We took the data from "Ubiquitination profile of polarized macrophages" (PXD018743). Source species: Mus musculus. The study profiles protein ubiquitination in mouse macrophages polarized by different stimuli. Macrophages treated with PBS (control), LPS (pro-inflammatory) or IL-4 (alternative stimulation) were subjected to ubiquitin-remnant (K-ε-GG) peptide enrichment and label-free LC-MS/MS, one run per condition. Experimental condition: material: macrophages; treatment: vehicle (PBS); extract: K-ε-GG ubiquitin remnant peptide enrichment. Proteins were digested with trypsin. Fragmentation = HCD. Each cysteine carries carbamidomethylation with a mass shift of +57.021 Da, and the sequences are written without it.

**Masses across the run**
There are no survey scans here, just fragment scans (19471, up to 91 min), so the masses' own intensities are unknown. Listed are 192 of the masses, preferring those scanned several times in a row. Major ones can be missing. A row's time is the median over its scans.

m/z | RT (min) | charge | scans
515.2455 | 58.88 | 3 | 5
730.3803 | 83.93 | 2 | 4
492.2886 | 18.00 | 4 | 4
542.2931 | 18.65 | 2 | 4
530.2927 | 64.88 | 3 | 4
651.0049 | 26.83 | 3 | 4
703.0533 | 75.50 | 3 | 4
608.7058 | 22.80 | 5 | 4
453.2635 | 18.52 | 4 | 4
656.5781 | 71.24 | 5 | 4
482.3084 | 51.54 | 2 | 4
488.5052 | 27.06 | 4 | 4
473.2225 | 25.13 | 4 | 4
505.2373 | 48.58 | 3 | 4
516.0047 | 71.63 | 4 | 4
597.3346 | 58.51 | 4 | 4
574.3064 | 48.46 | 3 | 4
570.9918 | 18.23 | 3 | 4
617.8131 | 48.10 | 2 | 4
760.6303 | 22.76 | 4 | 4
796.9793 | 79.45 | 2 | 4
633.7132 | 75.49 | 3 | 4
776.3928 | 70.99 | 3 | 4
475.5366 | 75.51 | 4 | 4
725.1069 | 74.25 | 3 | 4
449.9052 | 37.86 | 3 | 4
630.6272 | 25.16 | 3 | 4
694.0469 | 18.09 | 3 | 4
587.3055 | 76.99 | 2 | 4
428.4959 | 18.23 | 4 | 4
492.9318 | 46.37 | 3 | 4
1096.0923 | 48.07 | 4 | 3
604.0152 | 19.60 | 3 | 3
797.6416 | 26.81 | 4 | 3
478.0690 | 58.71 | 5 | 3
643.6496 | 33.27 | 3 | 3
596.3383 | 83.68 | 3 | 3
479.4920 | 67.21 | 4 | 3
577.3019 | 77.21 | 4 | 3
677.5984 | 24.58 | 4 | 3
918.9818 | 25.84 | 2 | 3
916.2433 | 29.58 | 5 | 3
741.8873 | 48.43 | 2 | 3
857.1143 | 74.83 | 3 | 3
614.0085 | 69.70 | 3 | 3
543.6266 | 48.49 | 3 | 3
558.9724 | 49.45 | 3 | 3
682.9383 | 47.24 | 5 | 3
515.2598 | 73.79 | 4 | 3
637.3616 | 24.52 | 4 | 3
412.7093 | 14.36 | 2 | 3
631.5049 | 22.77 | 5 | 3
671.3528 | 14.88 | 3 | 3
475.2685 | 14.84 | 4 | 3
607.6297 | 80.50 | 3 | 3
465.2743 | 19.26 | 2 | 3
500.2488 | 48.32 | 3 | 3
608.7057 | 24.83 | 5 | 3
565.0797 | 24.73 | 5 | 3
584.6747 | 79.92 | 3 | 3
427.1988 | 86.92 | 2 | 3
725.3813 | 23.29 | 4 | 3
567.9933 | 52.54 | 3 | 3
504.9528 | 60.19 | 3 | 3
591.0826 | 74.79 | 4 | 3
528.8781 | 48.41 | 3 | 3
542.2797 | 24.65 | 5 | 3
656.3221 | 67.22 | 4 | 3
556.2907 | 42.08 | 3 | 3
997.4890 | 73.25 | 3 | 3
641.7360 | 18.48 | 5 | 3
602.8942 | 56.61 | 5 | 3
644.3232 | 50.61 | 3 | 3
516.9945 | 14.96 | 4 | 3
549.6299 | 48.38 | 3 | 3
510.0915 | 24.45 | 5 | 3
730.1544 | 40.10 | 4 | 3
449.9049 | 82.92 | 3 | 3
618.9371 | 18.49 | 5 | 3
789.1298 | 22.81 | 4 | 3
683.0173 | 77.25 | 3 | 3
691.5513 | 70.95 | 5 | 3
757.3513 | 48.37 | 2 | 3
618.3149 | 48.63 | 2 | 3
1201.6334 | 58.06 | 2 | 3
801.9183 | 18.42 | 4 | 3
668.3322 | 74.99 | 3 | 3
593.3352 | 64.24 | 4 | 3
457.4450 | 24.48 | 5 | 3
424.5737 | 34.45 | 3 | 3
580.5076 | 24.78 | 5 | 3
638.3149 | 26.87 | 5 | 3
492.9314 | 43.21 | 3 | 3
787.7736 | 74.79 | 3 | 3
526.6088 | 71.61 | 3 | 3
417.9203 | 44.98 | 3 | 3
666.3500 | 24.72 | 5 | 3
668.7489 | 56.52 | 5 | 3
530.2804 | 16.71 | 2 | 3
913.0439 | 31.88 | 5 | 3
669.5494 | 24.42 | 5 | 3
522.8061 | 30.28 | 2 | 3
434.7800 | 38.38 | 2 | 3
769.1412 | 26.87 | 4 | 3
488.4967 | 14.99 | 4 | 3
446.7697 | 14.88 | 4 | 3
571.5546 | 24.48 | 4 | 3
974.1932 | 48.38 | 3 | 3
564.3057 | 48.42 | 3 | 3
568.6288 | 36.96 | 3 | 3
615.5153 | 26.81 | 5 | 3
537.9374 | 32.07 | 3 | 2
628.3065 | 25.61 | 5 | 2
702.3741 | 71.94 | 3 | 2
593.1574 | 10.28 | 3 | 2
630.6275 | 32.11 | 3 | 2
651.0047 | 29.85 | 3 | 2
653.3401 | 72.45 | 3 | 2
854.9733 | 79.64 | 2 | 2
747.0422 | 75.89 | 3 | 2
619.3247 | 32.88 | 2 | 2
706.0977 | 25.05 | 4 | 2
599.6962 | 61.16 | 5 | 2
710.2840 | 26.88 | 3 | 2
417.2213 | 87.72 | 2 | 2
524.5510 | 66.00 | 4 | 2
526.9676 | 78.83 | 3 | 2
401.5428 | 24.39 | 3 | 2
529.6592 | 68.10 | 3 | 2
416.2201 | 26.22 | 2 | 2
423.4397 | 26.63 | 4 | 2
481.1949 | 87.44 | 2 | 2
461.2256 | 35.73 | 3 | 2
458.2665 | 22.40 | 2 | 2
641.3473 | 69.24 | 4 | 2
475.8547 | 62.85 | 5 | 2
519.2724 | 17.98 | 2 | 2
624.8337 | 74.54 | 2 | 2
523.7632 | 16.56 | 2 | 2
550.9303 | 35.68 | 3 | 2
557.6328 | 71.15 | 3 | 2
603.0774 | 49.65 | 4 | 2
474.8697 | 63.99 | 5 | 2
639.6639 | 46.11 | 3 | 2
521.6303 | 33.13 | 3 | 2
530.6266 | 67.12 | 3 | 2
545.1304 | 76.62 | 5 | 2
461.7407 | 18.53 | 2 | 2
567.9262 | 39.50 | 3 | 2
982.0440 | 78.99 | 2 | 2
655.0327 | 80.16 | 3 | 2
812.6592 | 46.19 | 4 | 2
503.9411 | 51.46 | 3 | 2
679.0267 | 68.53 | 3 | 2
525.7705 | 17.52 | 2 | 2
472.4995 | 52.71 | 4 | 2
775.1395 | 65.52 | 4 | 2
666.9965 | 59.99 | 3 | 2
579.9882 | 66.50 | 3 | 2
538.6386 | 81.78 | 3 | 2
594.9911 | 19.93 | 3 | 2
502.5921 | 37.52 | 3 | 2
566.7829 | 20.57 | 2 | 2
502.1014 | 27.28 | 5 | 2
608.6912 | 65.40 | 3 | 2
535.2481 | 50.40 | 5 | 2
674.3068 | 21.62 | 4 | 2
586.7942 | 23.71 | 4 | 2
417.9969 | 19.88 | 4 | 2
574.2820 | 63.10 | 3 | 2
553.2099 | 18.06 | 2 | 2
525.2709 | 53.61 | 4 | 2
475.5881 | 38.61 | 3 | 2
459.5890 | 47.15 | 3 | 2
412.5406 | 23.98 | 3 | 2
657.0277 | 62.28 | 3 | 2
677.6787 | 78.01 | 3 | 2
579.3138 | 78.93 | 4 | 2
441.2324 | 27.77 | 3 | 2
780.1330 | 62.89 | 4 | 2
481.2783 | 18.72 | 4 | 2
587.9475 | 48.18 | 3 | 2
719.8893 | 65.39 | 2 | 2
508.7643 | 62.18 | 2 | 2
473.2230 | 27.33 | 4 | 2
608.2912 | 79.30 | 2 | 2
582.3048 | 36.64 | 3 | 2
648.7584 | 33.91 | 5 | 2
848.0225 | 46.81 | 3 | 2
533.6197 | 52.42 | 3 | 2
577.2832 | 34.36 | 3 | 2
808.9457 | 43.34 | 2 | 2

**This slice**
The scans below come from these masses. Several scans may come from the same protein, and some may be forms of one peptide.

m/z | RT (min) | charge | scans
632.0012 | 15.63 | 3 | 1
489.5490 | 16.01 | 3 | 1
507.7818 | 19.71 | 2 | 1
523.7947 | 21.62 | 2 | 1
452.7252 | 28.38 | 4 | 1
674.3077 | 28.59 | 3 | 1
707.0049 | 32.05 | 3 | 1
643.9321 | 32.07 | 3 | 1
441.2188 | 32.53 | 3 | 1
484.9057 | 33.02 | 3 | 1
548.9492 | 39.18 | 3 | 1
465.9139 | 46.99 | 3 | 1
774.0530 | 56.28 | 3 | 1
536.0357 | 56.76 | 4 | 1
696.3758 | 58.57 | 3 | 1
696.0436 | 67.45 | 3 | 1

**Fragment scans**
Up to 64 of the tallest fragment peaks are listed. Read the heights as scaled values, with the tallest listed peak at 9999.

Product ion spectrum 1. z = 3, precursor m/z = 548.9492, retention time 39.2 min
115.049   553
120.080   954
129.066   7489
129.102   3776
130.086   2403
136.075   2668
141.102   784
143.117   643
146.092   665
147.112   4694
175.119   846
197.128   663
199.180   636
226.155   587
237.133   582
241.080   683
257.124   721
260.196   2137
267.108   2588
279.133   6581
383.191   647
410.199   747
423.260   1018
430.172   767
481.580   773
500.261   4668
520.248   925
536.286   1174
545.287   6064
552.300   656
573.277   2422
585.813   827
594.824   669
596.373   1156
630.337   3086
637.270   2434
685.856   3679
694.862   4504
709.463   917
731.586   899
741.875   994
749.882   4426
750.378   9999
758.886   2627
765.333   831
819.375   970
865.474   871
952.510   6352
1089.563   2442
Proposed sequence: GAQEAVHSAK[GG]EYIK
Probability correct: 99%
Assignments: y1 = 147.11; y2 = 260.20; y3 = 423.26; y4 = 552.30; y6 = 865.47; y7 = 952.51; y8 = 1089.56; y8++ = 545.29; y9++ = 594.82; y10++ = 630.34; y11++ = 694.86; y12++ = 758.89; b2 = 129.07; b3 = 257.12; y1-H2O = 129.10; y1-NH3 = 130.09; y8-H2O++ = 536.29; y9-H2O++ = 585.81; y11-H2O++ = 685.86; y12-NH3++ = 750.38; int. VH = 237.13; imm Y = 136.08

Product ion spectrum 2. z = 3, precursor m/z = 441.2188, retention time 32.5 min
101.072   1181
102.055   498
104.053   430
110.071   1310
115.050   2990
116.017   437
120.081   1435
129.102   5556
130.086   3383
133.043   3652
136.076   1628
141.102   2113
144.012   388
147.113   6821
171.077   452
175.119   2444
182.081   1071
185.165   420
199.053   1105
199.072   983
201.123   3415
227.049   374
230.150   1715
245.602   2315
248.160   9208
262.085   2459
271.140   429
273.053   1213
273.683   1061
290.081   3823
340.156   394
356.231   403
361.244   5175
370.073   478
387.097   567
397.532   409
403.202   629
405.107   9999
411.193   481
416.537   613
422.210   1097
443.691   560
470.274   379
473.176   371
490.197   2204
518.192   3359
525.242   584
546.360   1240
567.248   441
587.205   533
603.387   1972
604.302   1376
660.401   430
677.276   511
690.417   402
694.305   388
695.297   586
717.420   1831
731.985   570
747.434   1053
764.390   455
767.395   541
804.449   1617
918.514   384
Proposed sequence: CEDISNK[GG]LTK
Probability correct: 99%
Assignments: y1 = 147.11; y2 = 248.16; y3 = 361.24; y4 = 603.39; y5 = 717.42; y6 = 804.45; b2 = 290.08; b3 = 405.11; b4 = 518.19; y1-H2O = 129.10; y1-NH3 = 130.09; y2-H2O = 230.15; b3-H2O = 387.10; a1 = 133.04; a2 = 262.09; a4 = 490.20; int. IS = 201.12; int. K[GG]L = 356.23; int. NK[GG]L = 470.27; imm E = 102.06

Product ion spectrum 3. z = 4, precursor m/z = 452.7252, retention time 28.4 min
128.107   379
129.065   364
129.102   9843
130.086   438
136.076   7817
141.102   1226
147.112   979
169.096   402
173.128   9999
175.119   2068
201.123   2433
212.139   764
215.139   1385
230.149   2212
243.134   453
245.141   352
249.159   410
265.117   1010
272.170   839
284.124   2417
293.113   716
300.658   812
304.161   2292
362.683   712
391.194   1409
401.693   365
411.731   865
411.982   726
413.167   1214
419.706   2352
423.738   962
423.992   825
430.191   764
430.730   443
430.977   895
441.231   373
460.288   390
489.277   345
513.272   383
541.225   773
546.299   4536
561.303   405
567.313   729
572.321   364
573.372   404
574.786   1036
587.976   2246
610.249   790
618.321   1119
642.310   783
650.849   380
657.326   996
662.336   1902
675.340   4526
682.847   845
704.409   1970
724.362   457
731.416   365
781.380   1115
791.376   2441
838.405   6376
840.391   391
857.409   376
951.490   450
Proposed sequence: TKPADEQSIYEK[GG]ER
Probability correct: 99%
Assignments: y1 = 175.12; y2 = 304.16; y3 = 546.30; y4 = 675.34; y5 = 838.41; y5++ = 419.71; y6 = 951.49; b2 = 230.15; b5 = 513.27; b6 = 642.31; b8 = 857.41; y4-H2O = 657.33; y8-H2O++ = 574.79; b2-H2O = 212.14; int. PAD = 284.12; int. PADE = 413.17; int. PADEQ = 541.23; imm Y = 136.08

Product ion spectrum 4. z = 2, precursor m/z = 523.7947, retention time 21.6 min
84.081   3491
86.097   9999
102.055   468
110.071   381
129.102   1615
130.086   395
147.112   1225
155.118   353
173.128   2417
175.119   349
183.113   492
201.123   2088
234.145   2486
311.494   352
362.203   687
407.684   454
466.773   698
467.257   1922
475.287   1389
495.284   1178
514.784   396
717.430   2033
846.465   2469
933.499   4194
Proposed sequence: LSEK[GG]LQSK
Probability correct: 99%
Assignments: y1 = 147.11; y2 = 234.15; y3 = 362.20; y4 = 475.29; y5 = 717.43; y6 = 846.47; y7 = 933.50; y7++ = 467.26; b2 = 201.12; y1-H2O = 129.10; y1-NH3 = 130.09; b2-H2O = 183.11; a2 = 173.13; p-H2O++ = 514.78; imm K-NH3 = 84.08; imm L/I = 86.10; imm E = 102.06

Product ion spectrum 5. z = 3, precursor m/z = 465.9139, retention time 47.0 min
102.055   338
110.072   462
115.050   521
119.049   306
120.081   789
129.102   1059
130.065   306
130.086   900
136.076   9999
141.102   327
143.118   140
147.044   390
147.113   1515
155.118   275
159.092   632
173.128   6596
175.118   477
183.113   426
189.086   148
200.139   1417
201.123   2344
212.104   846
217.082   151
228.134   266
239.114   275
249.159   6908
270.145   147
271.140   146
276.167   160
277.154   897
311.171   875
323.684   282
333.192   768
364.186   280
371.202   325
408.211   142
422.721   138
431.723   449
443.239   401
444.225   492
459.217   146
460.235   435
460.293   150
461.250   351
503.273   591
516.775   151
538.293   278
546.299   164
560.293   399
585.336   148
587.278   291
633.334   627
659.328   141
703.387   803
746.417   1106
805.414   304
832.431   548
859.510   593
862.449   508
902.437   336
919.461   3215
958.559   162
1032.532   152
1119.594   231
Proposed sequence: YISLSEK[GG]QWK
Probability correct: 99%
Assignments: y1 = 147.11; y2 = 333.19; y3 = 461.25; y4 = 703.39; y5 = 832.43; y6 = 919.46; y6++ = 460.24; y7++ = 516.78; y8++ = 560.29; b2 = 277.15; b3 = 364.19; y1-H2O = 129.10; y1-NH3 = 130.09; y3-H2O = 443.24; y3-NH3 = 444.23; y6-NH3 = 902.44; a2 = 249.16; int. IS-CO = 173.13; int. IS-H2O = 183.11; int. SE-CO = 189.09; int. IS = 201.12; int. SE = 217.08; int. K[GG]Q = 371.20; int. SEK[GG] = 459.22; int. SEK[GG]Q = 587.28; imm E = 102.06; imm Y = 136.08; imm W = 159.09

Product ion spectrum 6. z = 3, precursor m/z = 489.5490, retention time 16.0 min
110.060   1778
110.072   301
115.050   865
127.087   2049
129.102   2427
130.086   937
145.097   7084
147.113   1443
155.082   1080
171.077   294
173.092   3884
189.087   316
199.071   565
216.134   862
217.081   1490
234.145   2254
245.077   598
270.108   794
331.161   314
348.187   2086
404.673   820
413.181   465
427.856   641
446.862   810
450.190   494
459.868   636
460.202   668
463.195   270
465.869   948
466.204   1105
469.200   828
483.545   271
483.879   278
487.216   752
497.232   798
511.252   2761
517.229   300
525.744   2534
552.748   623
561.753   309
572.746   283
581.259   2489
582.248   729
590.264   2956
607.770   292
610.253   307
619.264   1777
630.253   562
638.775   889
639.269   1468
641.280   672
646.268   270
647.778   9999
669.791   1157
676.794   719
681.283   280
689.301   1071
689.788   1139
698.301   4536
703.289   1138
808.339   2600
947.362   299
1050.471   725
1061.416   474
Proposed sequence: ATDEK[GG]CHYNSK
Probability correct: 99%
Assignments: y1 = 147.11; y2 = 234.15; y3 = 348.19; y4 = 511.25; y6 = 808.34; y6++ = 404.67; y7 = 1050.47; y7++ = 525.74; y8++ = 590.26; y9++ = 647.78; y10++ = 698.30; y10+++ = 465.87; b2 = 173.09; y1-H2O = 129.10; y1-NH3 = 130.09; y2-H2O = 216.13; y3-NH3 = 331.16; y7-NH3++ = 517.23; y8-H2O++ = 581.26; y9-H2O++ = 638.78; y9-NH3++ = 639.27; y10-H2O++ = 689.30; y10-NH3++ = 689.79; b2-H2O = 155.08; b3-H2O = 270.11; a2 = 145.10; p-H2O+++ = 483.55; int. TD-CO = 189.09; int. TD-H2O = 199.07; int. TD = 217.08; int. DE = 245.08; int. DEK[GG] = 487.22; imm H = 110.07; y10+++ isotope = 466.20; p-H2O+++ isotope = 483.88

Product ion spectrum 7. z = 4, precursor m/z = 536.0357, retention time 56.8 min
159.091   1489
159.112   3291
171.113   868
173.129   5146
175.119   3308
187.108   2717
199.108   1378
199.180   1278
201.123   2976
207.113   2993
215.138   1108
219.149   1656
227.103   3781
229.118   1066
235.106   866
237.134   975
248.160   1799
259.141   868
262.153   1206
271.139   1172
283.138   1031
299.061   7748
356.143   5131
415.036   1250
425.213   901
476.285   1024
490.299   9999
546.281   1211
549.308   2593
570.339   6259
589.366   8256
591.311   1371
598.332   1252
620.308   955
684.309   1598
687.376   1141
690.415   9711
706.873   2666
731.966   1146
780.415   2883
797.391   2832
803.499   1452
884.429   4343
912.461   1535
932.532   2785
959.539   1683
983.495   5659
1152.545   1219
Proposed sequence: VSLDVNHFAPEELTVK[GG]TK
Probability correct: 99%
Assignments: y2 = 248.16; y3 = 490.30; y4 = 589.37; y5 = 690.42; y6 = 803.50; b2 = 187.11; b8 = 912.46; b9 = 983.50; a2 = 159.11; int. PEE = 356.14

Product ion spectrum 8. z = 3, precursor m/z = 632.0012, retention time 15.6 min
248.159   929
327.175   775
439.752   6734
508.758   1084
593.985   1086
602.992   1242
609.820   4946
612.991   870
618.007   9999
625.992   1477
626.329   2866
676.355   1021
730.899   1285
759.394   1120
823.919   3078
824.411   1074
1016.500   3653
Proposed sequence: RRPENPKPQDGK[GG]ETK
Probability correct: 90%
Assignments: y2 = 248.16; y5 = 676.36; y8 = 1016.50; y8++ = 508.76; b5++ = 327.18; b7++ = 439.75; b10++ = 609.82; b12++ = 759.39; b13++ = 823.92; p-H2O+++ = 625.99; p-NH3+++ = 626.33

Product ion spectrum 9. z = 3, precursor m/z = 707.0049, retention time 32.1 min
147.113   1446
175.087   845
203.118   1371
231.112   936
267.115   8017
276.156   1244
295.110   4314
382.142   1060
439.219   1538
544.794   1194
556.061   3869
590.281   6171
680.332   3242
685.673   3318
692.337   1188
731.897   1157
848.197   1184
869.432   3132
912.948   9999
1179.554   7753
Proposed sequence: M[Oxidation]FSSK[GG]TKPADEQSIYEK
Probability correct: 50%
Could also be: M[Oxidation]FSSKTK[GG]PADEQSIYEK - 40%
Too few site-determining ions to place the modification firmly.
Assignments (best match): y1 = 147.11; y2 = 276.16; y3 = 439.22; y10 = 1179.55; y10++ = 590.28; y14++ = 869.43; y15++ = 912.95; b2 = 295.11; b3 = 382.14; b2-CH4SO = 231.11; a2 = 267.12; p-CH4SO+++ = 685.67

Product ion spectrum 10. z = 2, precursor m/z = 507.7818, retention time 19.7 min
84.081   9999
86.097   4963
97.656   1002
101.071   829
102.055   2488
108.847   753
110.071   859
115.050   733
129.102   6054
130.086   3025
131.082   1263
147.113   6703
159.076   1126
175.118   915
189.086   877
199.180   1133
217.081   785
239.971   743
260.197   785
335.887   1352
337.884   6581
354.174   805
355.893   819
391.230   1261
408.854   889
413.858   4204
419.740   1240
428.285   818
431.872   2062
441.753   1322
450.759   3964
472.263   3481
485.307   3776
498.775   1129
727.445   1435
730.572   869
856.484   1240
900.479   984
Proposed sequence: ASEK[GG]GPALK
Probability correct: 99%
Assignments: y1 = 147.11; y2 = 260.20; y4 = 428.29; y5 = 485.31; y6 = 727.45; y7 = 856.48; y8++ = 472.26; b2 = 159.08; y1-H2O = 129.10; y1-NH3 = 130.09; y7-H2O++ = 419.74; a2 = 131.08; p-H2O++ = 498.78; imm K-NH3 = 84.08; imm L/I = 86.10; imm E = 102.06

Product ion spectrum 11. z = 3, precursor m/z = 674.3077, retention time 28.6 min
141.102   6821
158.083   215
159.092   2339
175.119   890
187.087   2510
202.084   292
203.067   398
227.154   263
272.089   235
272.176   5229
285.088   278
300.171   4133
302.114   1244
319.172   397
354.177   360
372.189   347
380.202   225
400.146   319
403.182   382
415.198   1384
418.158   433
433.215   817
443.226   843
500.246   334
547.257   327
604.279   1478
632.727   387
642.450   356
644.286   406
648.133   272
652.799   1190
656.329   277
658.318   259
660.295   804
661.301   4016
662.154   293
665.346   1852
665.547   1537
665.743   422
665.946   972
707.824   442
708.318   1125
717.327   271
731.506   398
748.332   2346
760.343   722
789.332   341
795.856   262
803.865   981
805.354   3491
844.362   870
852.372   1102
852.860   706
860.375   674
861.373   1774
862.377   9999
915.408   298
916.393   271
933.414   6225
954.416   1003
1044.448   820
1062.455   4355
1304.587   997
Proposed sequence: LWDSSQK[GG]EAGGSGGNNGSR
Probability correct: 99%
Assignments: y1 = 175.12; y3 = 319.17; y4 = 433.22; y5 = 547.26; y6 = 604.28; y7 = 661.30; y8 = 748.33; y9 = 805.35; y9++ = 403.18; y10 = 862.38; y11 = 933.41; y12 = 1062.46; y13 = 1304.59; y13++ = 652.80; y15++ = 760.34; y16++ = 803.87; y17++ = 861.37; y18++ = 954.42; b2 = 300.17; b3 = 415.20; b6 = 717.33; y10-H2O = 844.36; y11-H2O = 915.41; y11-NH3 = 916.39; y12-H2O = 1044.45; y14-H2O++ = 707.82; y14-NH3++ = 708.32; y17-H2O++ = 852.37; y17-NH3++ = 852.86; a2 = 272.18; int. GGS = 202.08; int. DS = 203.07; int. WD = 302.11; int. K[GG]E-H2O = 354.18; int. K[GG]E = 372.19; int. DSSQ = 418.16; int. K[GG]EA = 443.23; int. QK[GG]E = 500.25; imm W = 159.09

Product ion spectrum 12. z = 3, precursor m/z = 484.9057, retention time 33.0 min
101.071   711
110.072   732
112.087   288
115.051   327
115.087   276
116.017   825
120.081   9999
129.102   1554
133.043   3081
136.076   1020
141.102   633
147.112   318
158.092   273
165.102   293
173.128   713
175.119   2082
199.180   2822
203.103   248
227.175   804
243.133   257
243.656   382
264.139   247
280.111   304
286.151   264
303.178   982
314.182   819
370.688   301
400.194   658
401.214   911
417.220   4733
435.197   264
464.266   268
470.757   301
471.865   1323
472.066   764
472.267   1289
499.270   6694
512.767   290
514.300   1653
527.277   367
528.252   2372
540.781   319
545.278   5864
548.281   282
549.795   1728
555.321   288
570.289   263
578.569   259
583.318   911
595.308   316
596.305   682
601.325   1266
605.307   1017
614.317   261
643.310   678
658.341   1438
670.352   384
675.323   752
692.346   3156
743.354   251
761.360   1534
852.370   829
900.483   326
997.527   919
Proposed sequence: K[GG]ASLSCFQNQR
Probability correct: 99%
Assignments: y1 = 175.12; y2 = 303.18; y3 = 417.22; y4 = 545.28; y5 = 692.35; y6 = 852.37; b2 = 314.18; b3 = 401.21; b4 = 514.30; b5 = 601.33; b6 = 761.36; y1-NH3 = 158.09; y2-NH3 = 286.15; y3-NH3 = 400.19; y4-NH3 = 528.25; y5-NH3 = 675.32; b5-H2O = 583.32; b6-H2O = 743.35; imm Q = 101.07; imm R-NH3 = 112.09; imm F = 120.08; imm C(cam) = 133.04

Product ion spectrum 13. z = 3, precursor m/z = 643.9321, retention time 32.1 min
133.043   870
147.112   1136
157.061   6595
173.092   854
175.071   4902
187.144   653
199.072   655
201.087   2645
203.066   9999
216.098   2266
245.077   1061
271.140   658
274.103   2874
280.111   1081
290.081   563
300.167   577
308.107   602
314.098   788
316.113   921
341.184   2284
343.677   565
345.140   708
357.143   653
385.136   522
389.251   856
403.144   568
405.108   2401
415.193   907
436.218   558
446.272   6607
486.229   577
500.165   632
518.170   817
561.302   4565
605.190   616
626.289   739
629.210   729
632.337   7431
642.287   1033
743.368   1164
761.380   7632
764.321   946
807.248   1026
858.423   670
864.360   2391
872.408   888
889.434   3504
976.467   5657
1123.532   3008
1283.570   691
Proposed sequence: SDAEDECFSQEADGK[GG]K
Probability correct: 99%
Assignments: y1 = 147.11; y2 = 389.25; y3 = 446.27; y4 = 561.30; y5 = 632.34; y6 = 761.38; y7 = 889.43; y8 = 976.47; y9 = 1123.53; y10 = 1283.57; y10++ = 642.29; y12++ = 764.32; y14++ = 864.36; b2 = 203.07; b3 = 274.10; b4 = 403.14; b5 = 518.17; b7 = 807.25; y6-H2O = 743.37; y7-NH3 = 872.41; y7-H2O++ = 436.22; b4-H2O = 385.14; b5-H2O = 500.17; b6-H2O = 629.21; a2 = 175.07; int. AE-CO = 173.09; int. AE = 201.09; int. SQ = 216.10; int. ED = 245.08; int. CF-CO = 280.11; int. EC = 290.08; int. GK[GG] = 300.17; int. CF = 308.11; int. DAE = 316.11; int. SQE = 345.14; int. DEC = 405.11; int. DGK[GG] = 415.19; int. ADGK[GG] = 486.23; imm C(cam) = 133.04

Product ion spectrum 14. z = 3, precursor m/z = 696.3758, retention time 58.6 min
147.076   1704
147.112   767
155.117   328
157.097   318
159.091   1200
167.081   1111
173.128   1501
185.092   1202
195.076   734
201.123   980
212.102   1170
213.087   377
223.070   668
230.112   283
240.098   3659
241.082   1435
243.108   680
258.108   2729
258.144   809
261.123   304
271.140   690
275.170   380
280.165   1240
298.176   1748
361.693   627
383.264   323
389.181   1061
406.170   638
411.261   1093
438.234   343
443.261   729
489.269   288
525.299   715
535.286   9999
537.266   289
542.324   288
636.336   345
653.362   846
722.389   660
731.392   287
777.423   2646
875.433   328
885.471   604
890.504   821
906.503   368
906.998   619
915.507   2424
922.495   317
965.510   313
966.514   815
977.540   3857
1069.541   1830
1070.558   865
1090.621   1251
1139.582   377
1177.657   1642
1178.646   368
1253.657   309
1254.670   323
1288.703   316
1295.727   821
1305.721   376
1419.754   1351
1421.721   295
Proposed sequence: EQPSLLNQSLSLK[GG]PYQK
Probability correct: 99%
Assignments: y1 = 147.11; y2 = 275.17; y3 = 438.23; y4 = 535.29; y5 = 777.42; y6 = 890.50; y7 = 977.54; y7++ = 489.27; y8 = 1090.62; y9 = 1177.66; y10 = 1305.72; y10++ = 653.36; y11 = 1419.75; y15++ = 915.51; b2 = 258.11; y2-NH3 = 258.14; y15-H2O++ = 906.50; y15-NH3++ = 907.00; b2-H2O = 240.10; b2-NH3 = 241.08; b5-H2O = 537.27; a2 = 230.11; int. PS-CO = 157.10; int. PS-H2O = 167.08; int. SL-CO = 173.13; int. PS = 185.09; int. SL = 201.12; int. NQ = 243.11; int. PY = 261.12; int. PSL-H2O = 280.17; int. PSL = 298.18; int. PYQ = 389.18; int. PSLL = 411.26; int. SLK[GG] = 443.26; int. PSLLN = 525.30

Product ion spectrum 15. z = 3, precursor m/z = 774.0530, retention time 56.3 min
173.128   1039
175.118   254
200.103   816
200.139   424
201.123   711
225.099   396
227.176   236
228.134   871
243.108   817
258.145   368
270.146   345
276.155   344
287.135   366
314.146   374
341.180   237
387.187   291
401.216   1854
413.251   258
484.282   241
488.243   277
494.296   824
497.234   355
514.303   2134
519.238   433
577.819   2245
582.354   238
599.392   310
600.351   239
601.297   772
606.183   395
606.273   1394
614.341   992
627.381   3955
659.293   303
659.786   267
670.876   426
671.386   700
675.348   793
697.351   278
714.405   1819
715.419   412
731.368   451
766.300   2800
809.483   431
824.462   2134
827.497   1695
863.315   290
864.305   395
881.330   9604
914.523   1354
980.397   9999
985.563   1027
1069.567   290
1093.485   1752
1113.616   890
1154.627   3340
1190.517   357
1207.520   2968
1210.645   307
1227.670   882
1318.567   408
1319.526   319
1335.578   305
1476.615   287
Proposed sequence: TGK[GG]LISLSAQNLVDCSNEEK
Probability correct: 99%
Assignments: y2 = 276.16; y4 = 519.24; y5 = 606.27; y6 = 766.30; y7 = 881.33; y8 = 980.40; y9 = 1093.49; y10 = 1207.52; y11 = 1335.58; b3 = 401.22; b4 = 514.30; b5 = 627.38; b6 = 714.41; b7 = 827.50; b8 = 914.52; b9 = 985.56; b10 = 1113.62; b11 = 1227.67; b11++ = 614.34; b12++ = 670.88; y2-H2O = 258.15; y3-H2O = 387.19; y7-H2O = 863.32; y7-NH3 = 864.31; y10-NH3 = 1190.52; y11-NH3 = 1318.57; y11-H2O++ = 659.29; y11-NH3++ = 659.79; y13-NH3 = 1476.62; b7-H2O = 809.48; b9-H2O++ = 484.28; b11-NH3 = 1210.65; int. IS-CO = 173.13; int. AQ = 200.10; int. NL-CO = 200.14; int. IS = 201.12; int. LI = 227.18; int. NL = 228.13; int. QN = 243.11; int. SAQ = 287.14; int. AQN = 314.15; int. GK[GG]L = 413.25

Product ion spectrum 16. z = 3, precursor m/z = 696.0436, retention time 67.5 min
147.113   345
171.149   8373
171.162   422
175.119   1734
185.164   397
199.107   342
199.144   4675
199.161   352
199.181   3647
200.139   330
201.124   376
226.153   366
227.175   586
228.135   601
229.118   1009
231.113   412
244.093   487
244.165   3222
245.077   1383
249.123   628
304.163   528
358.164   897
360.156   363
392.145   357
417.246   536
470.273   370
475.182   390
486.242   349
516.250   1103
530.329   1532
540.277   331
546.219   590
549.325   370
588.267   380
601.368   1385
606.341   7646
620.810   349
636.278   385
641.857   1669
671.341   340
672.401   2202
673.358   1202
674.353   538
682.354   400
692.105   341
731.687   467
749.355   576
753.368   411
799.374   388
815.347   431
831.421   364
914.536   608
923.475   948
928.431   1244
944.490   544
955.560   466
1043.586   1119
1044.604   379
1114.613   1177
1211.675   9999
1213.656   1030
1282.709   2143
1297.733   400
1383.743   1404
Proposed sequence: VVLDEFTAPAEK[GG]AALLER
Probability correct: 99%
Assignments: y1 = 175.12; y2 = 304.16; y3 = 417.25; y4 = 530.33; y5 = 601.37; y6 = 672.40; y7 = 914.54; y8 = 1043.59; y9 = 1114.61; y10 = 1211.68; y10++ = 606.34; y11 = 1282.71; y11++ = 641.86; y12 = 1383.74; y16++ = 944.49; b2 = 199.14; a2 = 171.15; int. LL-CO = 199.18; int. LD-CO = 201.12; int. LL = 227.18; int. LD = 229.12; int. FT-H2O = 231.11; int. DE = 245.08; int. FT = 249.12; int. DEF = 392.15; int. PAEK[GG] = 540.28; int. PAEK[GG]AA = 682.35

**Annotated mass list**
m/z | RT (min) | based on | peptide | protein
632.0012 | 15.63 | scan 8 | RRPENPKPQDGK[GG]ETK | Ybx1
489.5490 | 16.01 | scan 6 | ATDEK[GG]CHYNSK | Ctss
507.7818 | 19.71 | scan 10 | ASEK[GG]GPALK | Pi4ka
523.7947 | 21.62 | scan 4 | LSEK[GG]LQSK | Pi4ka
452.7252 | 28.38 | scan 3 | TKPADEQSIYEK[GG]ER | Smarcad1
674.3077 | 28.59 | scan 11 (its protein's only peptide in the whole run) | LWDSSQK[GG]EAGGSGGNNGSR | Nacc1 (rests on one peptide)
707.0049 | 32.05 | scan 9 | M[Oxidation]FSSK[GG]TKPADEQSIYEK (site uncertain) | Smarcad1
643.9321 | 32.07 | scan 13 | SDAEDECFSQEADGK[GG]K | Pi4ka
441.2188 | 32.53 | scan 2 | CEDISNK[GG]LTK | Smarcad1
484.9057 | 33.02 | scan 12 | K[GG]ASLSCFQNQR | Smarcad1
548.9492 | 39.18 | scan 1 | GAQEAVHSAK[GG]EYIK | N4bp1
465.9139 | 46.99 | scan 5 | YISLSEK[GG]QWK | Pi4ka
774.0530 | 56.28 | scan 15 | TGK[GG]LISLSAQNLVDCSNEEK | Ctss
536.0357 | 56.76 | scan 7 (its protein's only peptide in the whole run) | VSLDVNHFAPEELTVK[GG]TK | Hspb1 (rests on one peptide)
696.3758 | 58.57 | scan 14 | EQPSLLNQSLSLK[GG]PYQK | Smarcad1
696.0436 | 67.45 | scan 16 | VVLDEFTAPAEK[GG]AALLER | N4bp1

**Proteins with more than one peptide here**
- Scans 1 and 16: 2 peptides of NEDD4-binding protein 1 (N4bp1, Q6A037). These scans cover residues 5-22 and 57-70 of its 893 residues.
- Scans 2, 3, 9, 12 and 14: 5 peptides of SWI/SNF-related matrix-associated actin-dependent regulator of chromatin subfamily A containing DEAD/H box 1 (Smarcad1, Q04692). These scans cover residues 77-87, 457-466, 481-497 and 684-702 of its 1021 residues.
- Scans 4, 5, 10 and 13: 4 peptides of Phosphatidylinositol 4-kinase alpha (Pi4ka, E9Q3L2). These scans cover residues 465-472, 754-762, 1535-1544 and 1829-1844 of its 2105 residues.
- Scans 6 and 15: 2 peptides of Cathepsin S (Ctss, O70370). These scans cover residues 164-183 and 217-227 of its 340 residues.